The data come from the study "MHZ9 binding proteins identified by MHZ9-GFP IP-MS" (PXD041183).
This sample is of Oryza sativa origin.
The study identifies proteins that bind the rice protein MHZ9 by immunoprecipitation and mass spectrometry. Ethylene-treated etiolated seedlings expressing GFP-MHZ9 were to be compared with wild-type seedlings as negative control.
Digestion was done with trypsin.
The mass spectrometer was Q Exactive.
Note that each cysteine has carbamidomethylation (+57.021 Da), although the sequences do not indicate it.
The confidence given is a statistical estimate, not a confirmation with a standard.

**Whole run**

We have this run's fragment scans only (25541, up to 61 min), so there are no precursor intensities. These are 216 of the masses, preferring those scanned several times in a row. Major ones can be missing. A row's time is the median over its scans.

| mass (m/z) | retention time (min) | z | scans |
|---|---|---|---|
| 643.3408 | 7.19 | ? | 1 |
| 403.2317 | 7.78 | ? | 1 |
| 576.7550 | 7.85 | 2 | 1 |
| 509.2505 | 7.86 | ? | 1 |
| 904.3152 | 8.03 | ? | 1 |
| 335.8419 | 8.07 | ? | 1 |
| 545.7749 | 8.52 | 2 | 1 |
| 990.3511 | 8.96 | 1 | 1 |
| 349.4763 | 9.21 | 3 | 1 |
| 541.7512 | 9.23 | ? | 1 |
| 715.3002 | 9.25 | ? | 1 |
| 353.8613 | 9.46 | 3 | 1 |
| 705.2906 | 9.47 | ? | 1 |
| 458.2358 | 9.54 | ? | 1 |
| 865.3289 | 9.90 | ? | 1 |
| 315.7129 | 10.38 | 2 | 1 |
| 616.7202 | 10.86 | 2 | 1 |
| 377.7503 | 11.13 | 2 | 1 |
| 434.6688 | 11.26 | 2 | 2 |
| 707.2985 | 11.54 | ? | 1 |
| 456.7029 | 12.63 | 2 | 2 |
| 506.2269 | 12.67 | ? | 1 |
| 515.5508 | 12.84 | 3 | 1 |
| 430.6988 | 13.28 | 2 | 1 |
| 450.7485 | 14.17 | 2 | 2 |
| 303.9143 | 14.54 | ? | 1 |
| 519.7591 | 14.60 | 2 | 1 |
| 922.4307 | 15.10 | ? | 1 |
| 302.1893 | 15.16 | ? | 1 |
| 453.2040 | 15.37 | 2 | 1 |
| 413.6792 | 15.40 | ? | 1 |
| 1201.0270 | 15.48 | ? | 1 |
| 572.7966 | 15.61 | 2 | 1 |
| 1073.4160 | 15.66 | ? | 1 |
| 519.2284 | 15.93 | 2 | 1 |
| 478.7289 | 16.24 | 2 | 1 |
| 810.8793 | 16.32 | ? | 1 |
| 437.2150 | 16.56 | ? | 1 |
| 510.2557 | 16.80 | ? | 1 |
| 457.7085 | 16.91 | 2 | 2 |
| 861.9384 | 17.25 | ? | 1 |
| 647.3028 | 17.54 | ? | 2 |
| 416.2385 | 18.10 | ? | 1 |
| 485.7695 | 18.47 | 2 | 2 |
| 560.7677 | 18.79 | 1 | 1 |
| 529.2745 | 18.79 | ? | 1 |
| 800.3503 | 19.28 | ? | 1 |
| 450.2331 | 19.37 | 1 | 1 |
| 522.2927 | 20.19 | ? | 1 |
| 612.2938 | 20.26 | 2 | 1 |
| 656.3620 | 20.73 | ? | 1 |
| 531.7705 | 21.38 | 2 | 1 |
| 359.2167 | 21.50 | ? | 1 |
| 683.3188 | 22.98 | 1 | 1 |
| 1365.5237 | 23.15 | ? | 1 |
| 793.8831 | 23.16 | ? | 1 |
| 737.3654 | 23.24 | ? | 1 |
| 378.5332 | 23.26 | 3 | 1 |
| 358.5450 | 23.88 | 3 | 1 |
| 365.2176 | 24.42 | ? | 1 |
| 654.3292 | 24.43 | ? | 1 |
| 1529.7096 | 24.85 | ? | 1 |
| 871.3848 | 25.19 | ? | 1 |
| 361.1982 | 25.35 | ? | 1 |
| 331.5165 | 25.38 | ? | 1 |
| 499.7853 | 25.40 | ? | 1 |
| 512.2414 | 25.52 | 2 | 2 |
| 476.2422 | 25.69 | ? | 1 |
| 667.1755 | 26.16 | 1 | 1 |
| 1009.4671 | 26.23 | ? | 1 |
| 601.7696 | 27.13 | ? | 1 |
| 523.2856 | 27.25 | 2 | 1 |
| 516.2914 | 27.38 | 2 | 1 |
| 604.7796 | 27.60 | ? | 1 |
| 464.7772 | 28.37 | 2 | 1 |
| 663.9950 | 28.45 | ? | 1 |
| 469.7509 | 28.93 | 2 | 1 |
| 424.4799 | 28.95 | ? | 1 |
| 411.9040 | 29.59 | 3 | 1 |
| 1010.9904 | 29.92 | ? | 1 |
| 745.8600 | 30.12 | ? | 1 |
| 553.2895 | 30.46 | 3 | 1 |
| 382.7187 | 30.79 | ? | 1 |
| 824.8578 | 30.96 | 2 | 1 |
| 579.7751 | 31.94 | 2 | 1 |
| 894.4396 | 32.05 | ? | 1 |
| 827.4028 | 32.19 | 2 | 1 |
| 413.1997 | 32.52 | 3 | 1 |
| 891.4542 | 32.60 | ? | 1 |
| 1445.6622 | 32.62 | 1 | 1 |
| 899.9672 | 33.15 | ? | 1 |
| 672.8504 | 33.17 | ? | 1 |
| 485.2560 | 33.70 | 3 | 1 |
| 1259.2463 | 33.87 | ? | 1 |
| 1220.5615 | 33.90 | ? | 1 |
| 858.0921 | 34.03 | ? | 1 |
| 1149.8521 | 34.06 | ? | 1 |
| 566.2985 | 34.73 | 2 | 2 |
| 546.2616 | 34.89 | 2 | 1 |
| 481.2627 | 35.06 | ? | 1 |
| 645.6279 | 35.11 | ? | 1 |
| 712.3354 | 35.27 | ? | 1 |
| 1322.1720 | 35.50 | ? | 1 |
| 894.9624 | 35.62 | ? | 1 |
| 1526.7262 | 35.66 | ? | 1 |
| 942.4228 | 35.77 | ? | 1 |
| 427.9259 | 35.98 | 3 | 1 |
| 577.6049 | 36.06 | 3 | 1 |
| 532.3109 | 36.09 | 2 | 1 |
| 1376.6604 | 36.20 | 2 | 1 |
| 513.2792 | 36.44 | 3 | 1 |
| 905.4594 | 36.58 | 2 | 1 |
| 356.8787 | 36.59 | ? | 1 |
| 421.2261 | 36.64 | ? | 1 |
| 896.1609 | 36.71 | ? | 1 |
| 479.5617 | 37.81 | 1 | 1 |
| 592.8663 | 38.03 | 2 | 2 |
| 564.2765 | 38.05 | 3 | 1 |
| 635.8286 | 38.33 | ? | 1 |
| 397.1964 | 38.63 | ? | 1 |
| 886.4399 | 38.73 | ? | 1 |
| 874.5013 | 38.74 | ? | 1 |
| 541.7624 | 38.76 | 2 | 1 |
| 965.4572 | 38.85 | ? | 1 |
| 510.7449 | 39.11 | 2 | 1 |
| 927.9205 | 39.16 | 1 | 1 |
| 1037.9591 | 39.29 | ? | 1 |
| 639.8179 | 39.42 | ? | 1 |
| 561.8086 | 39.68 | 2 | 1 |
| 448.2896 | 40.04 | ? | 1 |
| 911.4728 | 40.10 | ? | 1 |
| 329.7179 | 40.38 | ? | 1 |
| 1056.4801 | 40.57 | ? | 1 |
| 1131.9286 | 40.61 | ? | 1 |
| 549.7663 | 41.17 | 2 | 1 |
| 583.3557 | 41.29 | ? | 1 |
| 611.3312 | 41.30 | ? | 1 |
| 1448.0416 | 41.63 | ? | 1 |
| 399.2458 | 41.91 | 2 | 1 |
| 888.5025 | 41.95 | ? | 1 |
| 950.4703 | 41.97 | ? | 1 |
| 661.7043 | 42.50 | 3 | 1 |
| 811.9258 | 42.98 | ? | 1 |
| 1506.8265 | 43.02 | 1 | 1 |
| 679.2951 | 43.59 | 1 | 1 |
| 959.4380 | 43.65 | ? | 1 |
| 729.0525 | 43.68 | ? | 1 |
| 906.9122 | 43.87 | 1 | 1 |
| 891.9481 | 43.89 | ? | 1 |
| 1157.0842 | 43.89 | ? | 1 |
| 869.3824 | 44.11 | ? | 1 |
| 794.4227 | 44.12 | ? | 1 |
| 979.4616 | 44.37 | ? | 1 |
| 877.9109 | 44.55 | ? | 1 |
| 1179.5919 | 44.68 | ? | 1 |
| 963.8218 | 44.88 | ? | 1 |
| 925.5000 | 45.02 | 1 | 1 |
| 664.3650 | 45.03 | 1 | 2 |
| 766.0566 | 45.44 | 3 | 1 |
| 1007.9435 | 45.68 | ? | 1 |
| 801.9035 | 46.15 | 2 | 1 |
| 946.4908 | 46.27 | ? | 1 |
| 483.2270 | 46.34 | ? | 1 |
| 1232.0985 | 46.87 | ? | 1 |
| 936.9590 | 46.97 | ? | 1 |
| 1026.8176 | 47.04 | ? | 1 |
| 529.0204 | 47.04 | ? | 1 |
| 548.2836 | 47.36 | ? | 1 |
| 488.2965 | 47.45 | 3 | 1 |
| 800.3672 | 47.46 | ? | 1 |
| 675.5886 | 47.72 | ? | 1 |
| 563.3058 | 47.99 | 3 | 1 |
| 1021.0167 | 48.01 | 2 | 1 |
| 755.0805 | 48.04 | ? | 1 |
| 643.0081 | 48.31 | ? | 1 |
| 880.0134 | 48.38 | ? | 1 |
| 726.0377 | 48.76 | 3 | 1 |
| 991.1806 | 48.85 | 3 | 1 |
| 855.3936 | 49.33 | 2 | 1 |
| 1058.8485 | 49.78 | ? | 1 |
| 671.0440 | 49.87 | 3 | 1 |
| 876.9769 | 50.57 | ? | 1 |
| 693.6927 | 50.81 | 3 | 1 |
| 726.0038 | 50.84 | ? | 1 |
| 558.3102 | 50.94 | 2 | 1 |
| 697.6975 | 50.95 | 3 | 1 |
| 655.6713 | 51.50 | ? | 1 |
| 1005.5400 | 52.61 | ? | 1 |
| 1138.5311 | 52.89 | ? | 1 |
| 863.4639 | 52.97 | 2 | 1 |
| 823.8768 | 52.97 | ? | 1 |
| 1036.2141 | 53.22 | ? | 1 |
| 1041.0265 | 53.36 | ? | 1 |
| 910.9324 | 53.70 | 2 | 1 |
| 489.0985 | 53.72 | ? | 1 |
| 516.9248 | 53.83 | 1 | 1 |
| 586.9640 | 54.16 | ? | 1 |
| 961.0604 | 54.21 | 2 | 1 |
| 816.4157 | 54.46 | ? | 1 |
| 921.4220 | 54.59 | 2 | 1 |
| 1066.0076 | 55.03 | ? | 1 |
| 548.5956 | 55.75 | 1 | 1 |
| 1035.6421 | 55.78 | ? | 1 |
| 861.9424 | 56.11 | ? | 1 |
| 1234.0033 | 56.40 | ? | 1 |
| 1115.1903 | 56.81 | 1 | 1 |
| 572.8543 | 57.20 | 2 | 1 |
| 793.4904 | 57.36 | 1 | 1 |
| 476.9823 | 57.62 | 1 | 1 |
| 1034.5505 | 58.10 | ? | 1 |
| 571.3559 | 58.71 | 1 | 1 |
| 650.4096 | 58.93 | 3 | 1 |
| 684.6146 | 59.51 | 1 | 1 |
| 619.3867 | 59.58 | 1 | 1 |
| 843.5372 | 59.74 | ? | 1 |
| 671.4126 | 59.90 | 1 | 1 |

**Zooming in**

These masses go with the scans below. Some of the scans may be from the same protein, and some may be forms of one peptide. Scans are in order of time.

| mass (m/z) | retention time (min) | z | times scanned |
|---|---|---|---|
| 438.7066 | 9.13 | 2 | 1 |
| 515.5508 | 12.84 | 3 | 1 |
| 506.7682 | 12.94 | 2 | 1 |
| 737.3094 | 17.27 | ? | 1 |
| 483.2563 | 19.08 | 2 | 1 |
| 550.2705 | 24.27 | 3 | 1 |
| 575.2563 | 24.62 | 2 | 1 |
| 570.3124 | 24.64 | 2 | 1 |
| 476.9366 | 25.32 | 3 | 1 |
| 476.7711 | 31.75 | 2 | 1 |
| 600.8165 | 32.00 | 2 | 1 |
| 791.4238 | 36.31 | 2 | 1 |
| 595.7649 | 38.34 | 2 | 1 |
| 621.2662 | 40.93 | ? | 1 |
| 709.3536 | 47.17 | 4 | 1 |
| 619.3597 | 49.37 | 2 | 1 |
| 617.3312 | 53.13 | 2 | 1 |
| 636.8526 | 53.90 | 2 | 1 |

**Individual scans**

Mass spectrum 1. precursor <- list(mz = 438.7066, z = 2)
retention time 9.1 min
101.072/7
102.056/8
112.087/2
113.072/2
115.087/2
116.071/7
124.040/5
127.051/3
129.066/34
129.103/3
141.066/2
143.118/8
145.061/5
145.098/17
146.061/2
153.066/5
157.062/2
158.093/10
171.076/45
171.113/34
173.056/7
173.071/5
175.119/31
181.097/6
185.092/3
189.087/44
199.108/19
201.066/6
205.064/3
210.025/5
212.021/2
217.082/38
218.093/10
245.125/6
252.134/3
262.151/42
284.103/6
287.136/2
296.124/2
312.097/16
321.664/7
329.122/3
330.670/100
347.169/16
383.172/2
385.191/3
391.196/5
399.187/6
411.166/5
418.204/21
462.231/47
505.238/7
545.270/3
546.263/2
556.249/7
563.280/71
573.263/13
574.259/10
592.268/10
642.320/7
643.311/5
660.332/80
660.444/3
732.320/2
Candidate: TDPTAESR
Confidence: 0.99
Explained peaks: 102.056 E immonium | 112.087 R-NH3 immonium | 158.093 y1-NH3+ | 171.113 int. PT-CO | 175.119 y1+ | 181.097 int. PT-H2O | 189.087 a2+ | 199.108 int. PT | 217.082 b2+ | 245.125 y2-NH3+ | 262.151 y2+ | 296.124 b3-H2O+ | 321.664 y6-H2O++ | 330.670 y6++ | 391.196 y3+ | 399.187 int. PTAE | 462.231 y4+ | 545.270 y5-H2O+ | 563.280 y5+ | 642.320 y6-H2O+ | 643.311 y6-NH3+ | 660.332 y6+

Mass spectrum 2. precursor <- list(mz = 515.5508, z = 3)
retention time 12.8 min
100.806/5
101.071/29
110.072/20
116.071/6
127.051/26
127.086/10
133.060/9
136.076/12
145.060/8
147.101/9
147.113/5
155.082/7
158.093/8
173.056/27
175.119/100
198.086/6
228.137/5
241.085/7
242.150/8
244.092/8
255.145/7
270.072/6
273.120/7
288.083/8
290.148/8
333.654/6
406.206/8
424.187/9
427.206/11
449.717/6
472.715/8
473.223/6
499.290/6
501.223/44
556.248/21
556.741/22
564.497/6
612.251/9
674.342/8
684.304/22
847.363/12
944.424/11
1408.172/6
Candidate: GDDQQGPYQEHDR
Confidence: 0.99
Explained peaks: 101.071 Q immonium | 110.072 H immonium | 127.086 int. GP-CO | 136.076 Y immonium | 145.060 a2+ | 155.082 int. GP | 158.093 y1-NH3+ | 173.056 b2+ | 175.119 y1+ | 244.092 int. DQ | 270.072 b3-H2O+ | 273.120 y2-NH3+ | 288.083 b3+ | 290.148 y2+ | 333.654 y5-H2O++ | 424.187 y6++ | 427.206 y3+ | 472.715 y7++ | 501.223 y8++ | 556.248 y4+ | 556.741 y9-NH3++ | 684.304 y5+ | 847.363 y6+ | 944.424 y7+

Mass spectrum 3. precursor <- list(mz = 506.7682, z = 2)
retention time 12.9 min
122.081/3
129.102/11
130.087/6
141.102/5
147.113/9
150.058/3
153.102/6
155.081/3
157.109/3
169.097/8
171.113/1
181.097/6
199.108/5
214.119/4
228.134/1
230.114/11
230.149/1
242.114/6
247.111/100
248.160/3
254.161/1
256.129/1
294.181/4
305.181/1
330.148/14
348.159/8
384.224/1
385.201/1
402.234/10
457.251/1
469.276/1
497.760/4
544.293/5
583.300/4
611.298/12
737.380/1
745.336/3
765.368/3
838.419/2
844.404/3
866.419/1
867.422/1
Candidate: RPMPEPGTK
Confidence: 0.99
Explained peaks: 129.102 y1-H2O+ | 130.087 y1-NH3+ | 147.113 y1+ | 230.149 y2-H2O+ | 248.160 y2+ | 254.161 b2+ | 256.129 int. PGT | 305.181 y3+ | 384.224 y4-H2O+ | 385.201 b3+ | 402.234 y4+ | 497.760 parent-H2O++ | 583.300 a5+ | 611.298 b5+ | 737.380 a7+ | 765.368 b7+ | 838.419 y8-H2O+ | 866.419 b8+

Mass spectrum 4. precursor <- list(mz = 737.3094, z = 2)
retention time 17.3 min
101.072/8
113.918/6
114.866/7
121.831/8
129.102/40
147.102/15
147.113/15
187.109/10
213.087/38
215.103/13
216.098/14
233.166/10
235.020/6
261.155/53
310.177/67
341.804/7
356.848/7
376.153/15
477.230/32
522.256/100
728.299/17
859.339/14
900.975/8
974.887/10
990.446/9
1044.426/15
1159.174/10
Candidate: VDSQGQMCGSNYK
Confidence: 0.95
Explained peaks: 101.072 Q immonium | 129.102 y1-H2O+ | 147.113 y1+ | 187.109 a2+ | 215.103 b2+ | 310.177 y2+ | 728.299 y6+ | 859.339 y7+ | 1044.426 y9+

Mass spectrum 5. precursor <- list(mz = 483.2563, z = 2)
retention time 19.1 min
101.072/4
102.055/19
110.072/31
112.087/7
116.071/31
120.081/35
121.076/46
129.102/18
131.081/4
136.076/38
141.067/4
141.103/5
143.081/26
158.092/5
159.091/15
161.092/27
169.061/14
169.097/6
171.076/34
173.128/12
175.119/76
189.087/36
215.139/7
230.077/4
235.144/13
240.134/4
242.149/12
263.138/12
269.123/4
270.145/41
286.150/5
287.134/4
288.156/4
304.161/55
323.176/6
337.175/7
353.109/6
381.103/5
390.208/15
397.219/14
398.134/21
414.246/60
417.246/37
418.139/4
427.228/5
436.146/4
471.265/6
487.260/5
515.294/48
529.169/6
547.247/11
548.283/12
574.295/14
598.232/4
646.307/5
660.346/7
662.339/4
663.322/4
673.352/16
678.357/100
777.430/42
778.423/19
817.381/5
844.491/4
Candidate: STVYTPAAR
Confidence: 0.99
Explained peaks: 112.087 R-NH3 immonium | 136.076 Y immonium | 141.103 int. PA-CO | 143.081 int. AA | 158.092 y1-NH3+ | 161.092 a2+ | 169.097 int. PA | 171.076 b2-H2O+ | 175.119 y1+ | 189.087 b2+ | 235.144 int. VY-CO | 240.134 int. PAA | 263.138 int. VY | 270.145 b3-H2O+ | 288.156 b3+ | 397.219 y4-NH3+ | 414.246 y4+ | 515.294 y5+ | 660.346 y6-H2O+ | 678.357 y6+ | 777.430 y7+

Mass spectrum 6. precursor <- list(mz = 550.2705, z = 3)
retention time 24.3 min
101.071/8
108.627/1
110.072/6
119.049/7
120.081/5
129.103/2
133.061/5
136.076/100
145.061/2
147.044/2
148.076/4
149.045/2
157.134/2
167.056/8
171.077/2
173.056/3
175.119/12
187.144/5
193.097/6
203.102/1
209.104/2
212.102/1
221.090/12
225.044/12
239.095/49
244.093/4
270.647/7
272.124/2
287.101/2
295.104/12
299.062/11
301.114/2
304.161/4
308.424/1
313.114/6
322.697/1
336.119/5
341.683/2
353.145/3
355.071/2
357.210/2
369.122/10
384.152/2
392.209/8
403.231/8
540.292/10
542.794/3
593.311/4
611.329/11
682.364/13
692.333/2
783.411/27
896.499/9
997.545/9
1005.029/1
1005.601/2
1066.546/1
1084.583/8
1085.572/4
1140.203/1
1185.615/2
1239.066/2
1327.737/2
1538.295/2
Candidate: YGDQTSTITAAHVER
Confidence: 0.99
Explained peaks: 101.071 Q immonium | 110.072 H immonium | 136.076 Y immonium | 145.061 int. GD-CO | 173.056 int. GD | 175.119 y1+ | 193.097 a2+ | 209.104 int. AH | 221.090 b2+ | 244.093 int. DQ | 270.647 y4++ | 301.114 int. GDQ | 304.161 y2+ | 336.119 b3+ | 341.683 y6++ | 357.210 int. ITAA | 392.209 y7++ | 403.231 y3+ | 540.292 y4+ | 542.794 y10++ | 593.311 y11++ | 611.329 y5+ | 682.364 y6+ | 783.411 y7+ | 896.499 y8+ | 997.545 y9+ | 1066.546 y10-H2O+ | 1084.583 y10+ | 1185.615 y11+

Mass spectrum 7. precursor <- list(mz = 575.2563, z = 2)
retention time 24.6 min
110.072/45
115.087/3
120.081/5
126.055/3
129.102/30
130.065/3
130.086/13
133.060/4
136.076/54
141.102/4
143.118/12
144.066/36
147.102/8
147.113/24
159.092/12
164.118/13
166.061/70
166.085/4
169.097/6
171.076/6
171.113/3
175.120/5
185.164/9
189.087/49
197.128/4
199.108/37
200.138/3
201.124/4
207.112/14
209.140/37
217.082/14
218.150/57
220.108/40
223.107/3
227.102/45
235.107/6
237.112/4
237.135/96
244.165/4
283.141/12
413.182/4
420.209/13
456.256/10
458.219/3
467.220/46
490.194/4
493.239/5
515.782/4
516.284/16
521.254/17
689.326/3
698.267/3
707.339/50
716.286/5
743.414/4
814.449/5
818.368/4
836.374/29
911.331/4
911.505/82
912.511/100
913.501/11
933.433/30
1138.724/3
Candidate: DTPEWTSDAK
Confidence: 0.99
Explained peaks: 129.102 y1-H2O+ | 130.086 y1-NH3+ | 147.113 y1+ | 159.092 W immonium | 189.087 a2+ | 200.138 y2-H2O+ | 201.124 y2-NH3+ | 217.082 b2+ | 218.150 y2+ | 413.182 int. PEW | 420.209 y4+ | 458.219 y8-H2O++ | 467.220 y8++ | 490.194 int. WTSD | 521.254 y5+ | 689.326 y6-H2O+ | 707.339 y6+ | 716.286 int. PEWTSD | 818.368 y7-H2O+ | 836.374 y7+ | 933.433 y8+

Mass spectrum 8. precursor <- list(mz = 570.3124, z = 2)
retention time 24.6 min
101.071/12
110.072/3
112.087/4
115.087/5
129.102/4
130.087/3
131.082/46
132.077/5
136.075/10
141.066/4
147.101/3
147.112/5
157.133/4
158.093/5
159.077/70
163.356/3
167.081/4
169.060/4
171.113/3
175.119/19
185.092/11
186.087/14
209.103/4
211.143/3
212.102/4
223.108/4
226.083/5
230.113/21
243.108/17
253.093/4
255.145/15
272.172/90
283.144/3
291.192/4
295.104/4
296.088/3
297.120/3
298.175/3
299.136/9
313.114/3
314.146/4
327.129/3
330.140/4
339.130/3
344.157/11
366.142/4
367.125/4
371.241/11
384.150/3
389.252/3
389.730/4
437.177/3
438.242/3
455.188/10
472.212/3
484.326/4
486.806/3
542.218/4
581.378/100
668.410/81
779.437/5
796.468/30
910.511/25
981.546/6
Candidate: SAANQSPLVPR
Confidence: 0.99
Explained peaks: 101.071 Q immonium | 112.087 R-NH3 immonium | 131.082 a2+ | 141.066 b2-H2O+ | 158.093 y1-NH3+ | 159.077 b2+ | 167.081 int. SP-H2O | 175.119 y1+ | 185.092 int. SP | 186.087 int. AN | 211.143 int. PL | 212.102 b3-H2O+ | 230.113 b3+ | 243.108 int. NQ | 255.145 y2-NH3+ | 272.172 y2+ | 291.192 y5++ | 298.175 int. SPL | 314.146 int. ANQ | 327.129 b4-NH3+ | 330.140 int. NQS | 344.157 b4+ | 371.241 y3+ | 389.730 y7-H2O++ | 455.188 b5-NH3+ | 472.212 b5+ | 484.326 y4+ | 542.218 b6-NH3+ | 581.378 y5+ | 668.410 y6+ | 779.437 y7-NH3+ | 796.468 y7+ | 910.511 y8+ | 981.546 y9+

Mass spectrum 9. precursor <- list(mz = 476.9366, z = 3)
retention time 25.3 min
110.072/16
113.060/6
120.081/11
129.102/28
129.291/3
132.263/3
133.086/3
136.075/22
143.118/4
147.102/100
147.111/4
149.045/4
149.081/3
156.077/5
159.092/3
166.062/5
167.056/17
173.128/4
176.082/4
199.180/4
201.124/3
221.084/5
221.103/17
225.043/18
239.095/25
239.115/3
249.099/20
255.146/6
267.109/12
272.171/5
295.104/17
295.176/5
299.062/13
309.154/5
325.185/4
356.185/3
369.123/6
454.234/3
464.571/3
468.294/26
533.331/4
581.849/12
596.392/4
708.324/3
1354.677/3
Candidate: EHPLNELKPVPR
Confidence: 0.90
Explained peaks: 110.072 H immonium | 239.115 a2+ | 249.099 b2-H2O+ | 255.146 y2-NH3+ | 267.109 b2+ | 272.171 y2+ | 325.185 int. PLN | 468.294 y4+ | 533.331 y9++ | 581.849 y10++ | 596.392 y5+

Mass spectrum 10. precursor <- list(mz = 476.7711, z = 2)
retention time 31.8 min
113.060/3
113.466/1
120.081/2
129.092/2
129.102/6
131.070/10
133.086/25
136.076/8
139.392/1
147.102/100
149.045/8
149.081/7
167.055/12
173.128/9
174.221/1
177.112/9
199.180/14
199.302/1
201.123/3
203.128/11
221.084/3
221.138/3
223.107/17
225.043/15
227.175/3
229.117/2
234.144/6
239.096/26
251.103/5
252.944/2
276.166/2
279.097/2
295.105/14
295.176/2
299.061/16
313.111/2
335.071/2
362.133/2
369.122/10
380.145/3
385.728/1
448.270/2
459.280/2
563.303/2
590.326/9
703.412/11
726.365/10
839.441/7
Candidate: ILYDTLSK
Confidence: 0.85
Explained peaks: 129.102 y1-H2O+ | 136.076 Y immonium | 199.180 a2+ | 227.175 b2+ | 234.144 y2+ | 563.303 y5+ | 726.365 y6+ | 839.441 y7+

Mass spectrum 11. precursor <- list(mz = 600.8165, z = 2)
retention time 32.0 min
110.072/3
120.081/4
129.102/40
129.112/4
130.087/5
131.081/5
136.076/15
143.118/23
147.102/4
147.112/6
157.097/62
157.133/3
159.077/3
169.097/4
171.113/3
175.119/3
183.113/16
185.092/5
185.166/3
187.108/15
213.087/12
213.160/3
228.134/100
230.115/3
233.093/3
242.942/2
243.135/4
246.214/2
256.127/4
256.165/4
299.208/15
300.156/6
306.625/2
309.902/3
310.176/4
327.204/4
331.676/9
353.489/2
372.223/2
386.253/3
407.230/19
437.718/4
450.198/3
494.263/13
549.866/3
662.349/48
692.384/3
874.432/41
Candidate: GVAVPDPASPYK
Confidence: 0.99
Explained peaks: 129.102 a2+ | 130.087 y1-NH3+ | 131.081 int. AS-CO | 136.076 Y immonium | 143.118 int. VA-CO | 147.112 y1+ | 157.097 b2+ | 159.077 int. AS | 169.097 int. PA | 171.113 int. VA | 185.092 int. SP | 213.087 int. PD | 228.134 b3+ | 256.127 int. PAS | 299.208 a4+ | 310.176 y2+ | 327.204 b4+ | 331.676 y6++ | 407.230 y3+ | 437.718 y8++ | 494.263 y4+ | 662.349 y6+ | 874.432 y8+

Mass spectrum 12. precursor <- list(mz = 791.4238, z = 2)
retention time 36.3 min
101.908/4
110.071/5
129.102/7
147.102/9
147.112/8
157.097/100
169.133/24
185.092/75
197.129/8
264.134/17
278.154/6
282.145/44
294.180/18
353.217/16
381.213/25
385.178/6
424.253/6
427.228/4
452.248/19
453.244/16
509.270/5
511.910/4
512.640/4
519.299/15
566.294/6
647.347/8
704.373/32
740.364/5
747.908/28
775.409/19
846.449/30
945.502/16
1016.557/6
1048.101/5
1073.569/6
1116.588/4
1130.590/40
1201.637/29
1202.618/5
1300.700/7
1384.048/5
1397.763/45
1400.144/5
Candidate: SPPVAGGAVAAGGAGALMK
Confidence: 0.99
Explained peaks: 129.102 y1-H2O+ | 147.112 y1+ | 157.097 a2+ | 169.133 int. PV-CO | 185.092 b2+ | 197.129 int. PV | 264.134 b3-H2O+ | 278.154 y2+ | 282.145 b3+ | 294.180 int. PPV | 353.217 a4+ | 381.213 b4+ | 424.253 a5+ | 452.248 b5+ | 453.244 int. PVAGGA | 509.270 b6+ | 519.299 y5+ | 566.294 b7+ | 647.347 y7+ | 704.373 y8+ | 747.908 y18++ | 775.409 y9+ | 846.449 y10+ | 945.502 y11+ | 1016.557 y12+ | 1073.569 y13+ | 1130.590 y14+ | 1201.637 y15+ | 1300.700 y16+ | 1397.763 y17+

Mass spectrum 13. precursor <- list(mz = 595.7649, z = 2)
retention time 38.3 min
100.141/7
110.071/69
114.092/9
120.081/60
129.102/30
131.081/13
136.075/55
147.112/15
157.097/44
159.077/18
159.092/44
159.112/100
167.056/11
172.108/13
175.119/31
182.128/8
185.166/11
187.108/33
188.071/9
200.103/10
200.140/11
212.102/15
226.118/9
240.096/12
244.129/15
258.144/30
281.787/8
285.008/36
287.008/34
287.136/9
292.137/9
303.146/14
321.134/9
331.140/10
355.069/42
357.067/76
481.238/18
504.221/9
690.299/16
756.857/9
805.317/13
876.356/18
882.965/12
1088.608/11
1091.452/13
Candidate: VGSAADWSNHF
Confidence: 0.99
Explained peaks: 110.071 H immonium | 120.081 F immonium | 129.102 a2+ | 157.097 b2+ | 159.092 W immonium | 226.118 b3-H2O+ | 244.129 b3+ | 287.136 int. GSAA | 303.146 y2+ | 504.221 y4+ | 690.299 y5+ | 876.356 y7+ | 1091.452 y10+

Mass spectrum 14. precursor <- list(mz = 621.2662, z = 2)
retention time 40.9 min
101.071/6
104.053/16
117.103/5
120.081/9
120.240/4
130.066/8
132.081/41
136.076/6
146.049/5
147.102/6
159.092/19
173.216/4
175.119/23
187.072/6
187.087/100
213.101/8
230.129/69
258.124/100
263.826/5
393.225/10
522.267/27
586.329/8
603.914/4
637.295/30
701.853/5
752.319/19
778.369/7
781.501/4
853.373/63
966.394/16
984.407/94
Candidate: AWMTDDEFAR
Confidence: 0.99
Explained peaks: 104.053 M immonium | 120.081 F immonium | 159.092 W immonium | 175.119 y1+ | 230.129 a2+ | 258.124 b2+ | 393.225 y3+ | 522.267 y4+ | 637.295 y5+ | 752.319 y6+ | 853.373 y7+ | 966.394 y8-H2O+ | 984.407 y8+

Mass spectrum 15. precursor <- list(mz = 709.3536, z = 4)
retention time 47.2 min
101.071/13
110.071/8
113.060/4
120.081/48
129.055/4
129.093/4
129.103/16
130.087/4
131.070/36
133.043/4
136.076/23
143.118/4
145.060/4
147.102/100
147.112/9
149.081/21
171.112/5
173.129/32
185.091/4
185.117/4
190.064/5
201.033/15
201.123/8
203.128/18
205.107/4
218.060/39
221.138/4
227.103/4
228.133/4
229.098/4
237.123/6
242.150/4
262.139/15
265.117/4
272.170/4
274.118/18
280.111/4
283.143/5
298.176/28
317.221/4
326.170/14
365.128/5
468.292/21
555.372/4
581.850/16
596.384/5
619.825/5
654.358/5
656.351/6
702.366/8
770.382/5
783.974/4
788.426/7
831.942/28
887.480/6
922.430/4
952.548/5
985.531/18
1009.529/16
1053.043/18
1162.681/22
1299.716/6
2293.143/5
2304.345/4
Compared with scan 9, this peptide measures about 1405.60 Da heavier. Shared peaks include that scan's y2+, y4+, y5+ and y10++.
Candidate: GCFYTTSGGLQSFEHPLNELKPVPR
Confidence: 0.99
Explained peaks: 101.071 Q immonium | 110.071 H immonium | 120.081 F immonium | 133.043 C(cam) immonium | 136.076 Y immonium | 190.064 a2+ | 218.060 b2+ | 228.133 int. GGL | 272.170 y2+ | 365.128 b3+ | 468.292 y4+ | 581.850 y10++ | 596.384 y5+ | 654.358 y17+++ | 702.366 y19+++ | 788.426 y13++ | 831.942 y14++ | 887.480 y15-NH3++ | 952.548 y8+ | 1009.529 y18++ | 1053.043 y19++ | 1162.681 y10+ | 1299.716 y11+

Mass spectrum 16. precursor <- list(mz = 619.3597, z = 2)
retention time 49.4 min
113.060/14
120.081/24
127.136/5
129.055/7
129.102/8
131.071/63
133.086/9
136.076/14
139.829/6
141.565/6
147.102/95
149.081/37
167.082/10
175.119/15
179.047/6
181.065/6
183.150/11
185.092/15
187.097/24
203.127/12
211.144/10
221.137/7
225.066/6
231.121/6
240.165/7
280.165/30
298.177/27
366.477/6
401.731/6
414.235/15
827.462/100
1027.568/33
Candidate: LPSIPALEELR
Confidence: 0.70
Explained peaks: 175.119 y1+ | 183.150 a2+ | 211.144 b2+ | 280.165 b3-H2O+ | 298.177 b3+ | 414.235 y7++ | 827.462 y7+

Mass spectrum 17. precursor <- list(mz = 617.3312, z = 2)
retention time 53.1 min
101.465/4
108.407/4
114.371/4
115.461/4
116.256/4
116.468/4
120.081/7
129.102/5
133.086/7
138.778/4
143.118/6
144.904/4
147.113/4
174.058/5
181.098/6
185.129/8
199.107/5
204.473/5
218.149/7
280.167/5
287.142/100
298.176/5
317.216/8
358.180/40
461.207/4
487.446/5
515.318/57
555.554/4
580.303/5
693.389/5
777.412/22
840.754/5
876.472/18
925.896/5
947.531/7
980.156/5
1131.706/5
Candidate: [Acetyl]-MLAVFDPTVAK
Confidence: 0.99
Explained peaks: 120.081 F immonium | 129.102 y1-H2O+ | 147.113 y1+ | 174.058 b1+ | 181.098 int. PT-H2O | 185.129 int. LA | 199.107 int. PT | 218.149 y2+ | 280.167 int. PTV-H2O | 287.142 b2+ | 298.176 int. PTV | 317.216 y3+ | 358.180 b3+ | 515.318 y5+ | 777.412 y7+ | 876.472 y8+ | 947.531 y9+

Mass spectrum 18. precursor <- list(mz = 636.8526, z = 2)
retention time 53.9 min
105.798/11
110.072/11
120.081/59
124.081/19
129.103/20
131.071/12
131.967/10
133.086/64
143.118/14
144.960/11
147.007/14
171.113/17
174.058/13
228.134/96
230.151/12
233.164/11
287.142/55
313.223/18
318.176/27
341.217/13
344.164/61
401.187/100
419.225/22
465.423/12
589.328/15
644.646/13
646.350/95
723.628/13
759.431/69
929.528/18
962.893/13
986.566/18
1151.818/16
Candidate: [Acetyl]-MLGGIIGGLTGNK
Confidence: 0.99
Explained peaks: 129.103 y1-H2O+ | 143.118 int. LG-CO | 171.113 int. LG | 174.058 b1+ | 228.134 int. LGG | 287.142 b2+ | 318.176 y3+ | 341.217 int. LGGI | 344.164 b3+ | 401.187 b4+ | 419.225 y4+ | 589.328 y6+ | 646.350 y7+ | 759.431 y8+ | 929.528 y10+ | 986.566 y11+

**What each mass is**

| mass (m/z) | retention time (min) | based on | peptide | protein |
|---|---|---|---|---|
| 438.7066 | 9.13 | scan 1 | TDPTAESR | LOX1.1 |
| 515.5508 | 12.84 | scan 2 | GDDQQGPYQEHDR | LOX1.1 |
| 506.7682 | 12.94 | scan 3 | RPMPEPGTK | LOX1.1 |
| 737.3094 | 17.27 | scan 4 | VDSQGQMCGSNYK | DUF3700 domain-containing protein (Q84MQ0) |
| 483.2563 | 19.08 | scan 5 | STVYTPAAR | LOX1.1 |
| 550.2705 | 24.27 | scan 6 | YGDQTSTITAAHVER | LOX1.1 |
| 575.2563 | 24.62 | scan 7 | DTPEWTSDAK | LOX1.1 (or a close relative) |
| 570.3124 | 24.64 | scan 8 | SAANQSPLVPR | DUF3700 domain-containing protein (Q84MQ0) |
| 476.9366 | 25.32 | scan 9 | EHPLNELKPVPR | DUF3700 domain-containing protein (Q84MQ0) |
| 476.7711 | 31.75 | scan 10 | ILYDTLSK | DUF3700 domain-containing protein (Q84MQ0) |
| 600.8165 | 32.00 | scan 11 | GVAVPDPASPYK | LOX1.1 |
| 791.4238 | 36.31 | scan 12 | SPPVAGGAVAAGGAGALMK | DUF3700 domain-containing protein (Q84MQ0) |
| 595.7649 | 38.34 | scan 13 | VGSAADWSNHF | DUF3700 domain-containing protein (Q84MQ0) |
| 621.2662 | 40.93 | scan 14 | AWMTDDEFAR | LOX1.1 |
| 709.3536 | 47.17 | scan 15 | GCFYTTSGGLQSFEHPLNELKPVPR | DUF3700 domain-containing protein (Q84MQ0) |
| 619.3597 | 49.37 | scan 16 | LPSIPALEELR (uncertain) | LOX1.1 (or a close relative), if the peptide is right |
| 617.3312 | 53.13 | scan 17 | [Acetyl]-MLAVFDPTVAK | DUF3700 domain-containing protein (Q84MQ0) |
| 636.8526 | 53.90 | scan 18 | [Acetyl]-MLGGIIGGLTGNK | LOX1.1 |

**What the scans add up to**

- Scans 1, 2, 3, 5, 6, 7, 11, 14 and 18: 9 peptides of Linoleate 9S-lipoxygenase 2 (LOX1.1, P29250). These scans cover residues 1-13, 184-196, 239-246, 356-365, 393-407, 484-492, 615-626, 739-747 and 794-803 of its 870 residues. 1 of the peptides could also come from a close relative. Scan 16 may belong here too.
- Scans 4, 8, 9, 10, 12, 13, 15 and 17: 8 peptides of DUF3700 domain-containing protein (OSJNBb0036F07.11, Q84MQ0). These scans cover residues 84-94, 101-119, 142-152, 219-226, 273-310 and 324-334 of its 334 residues.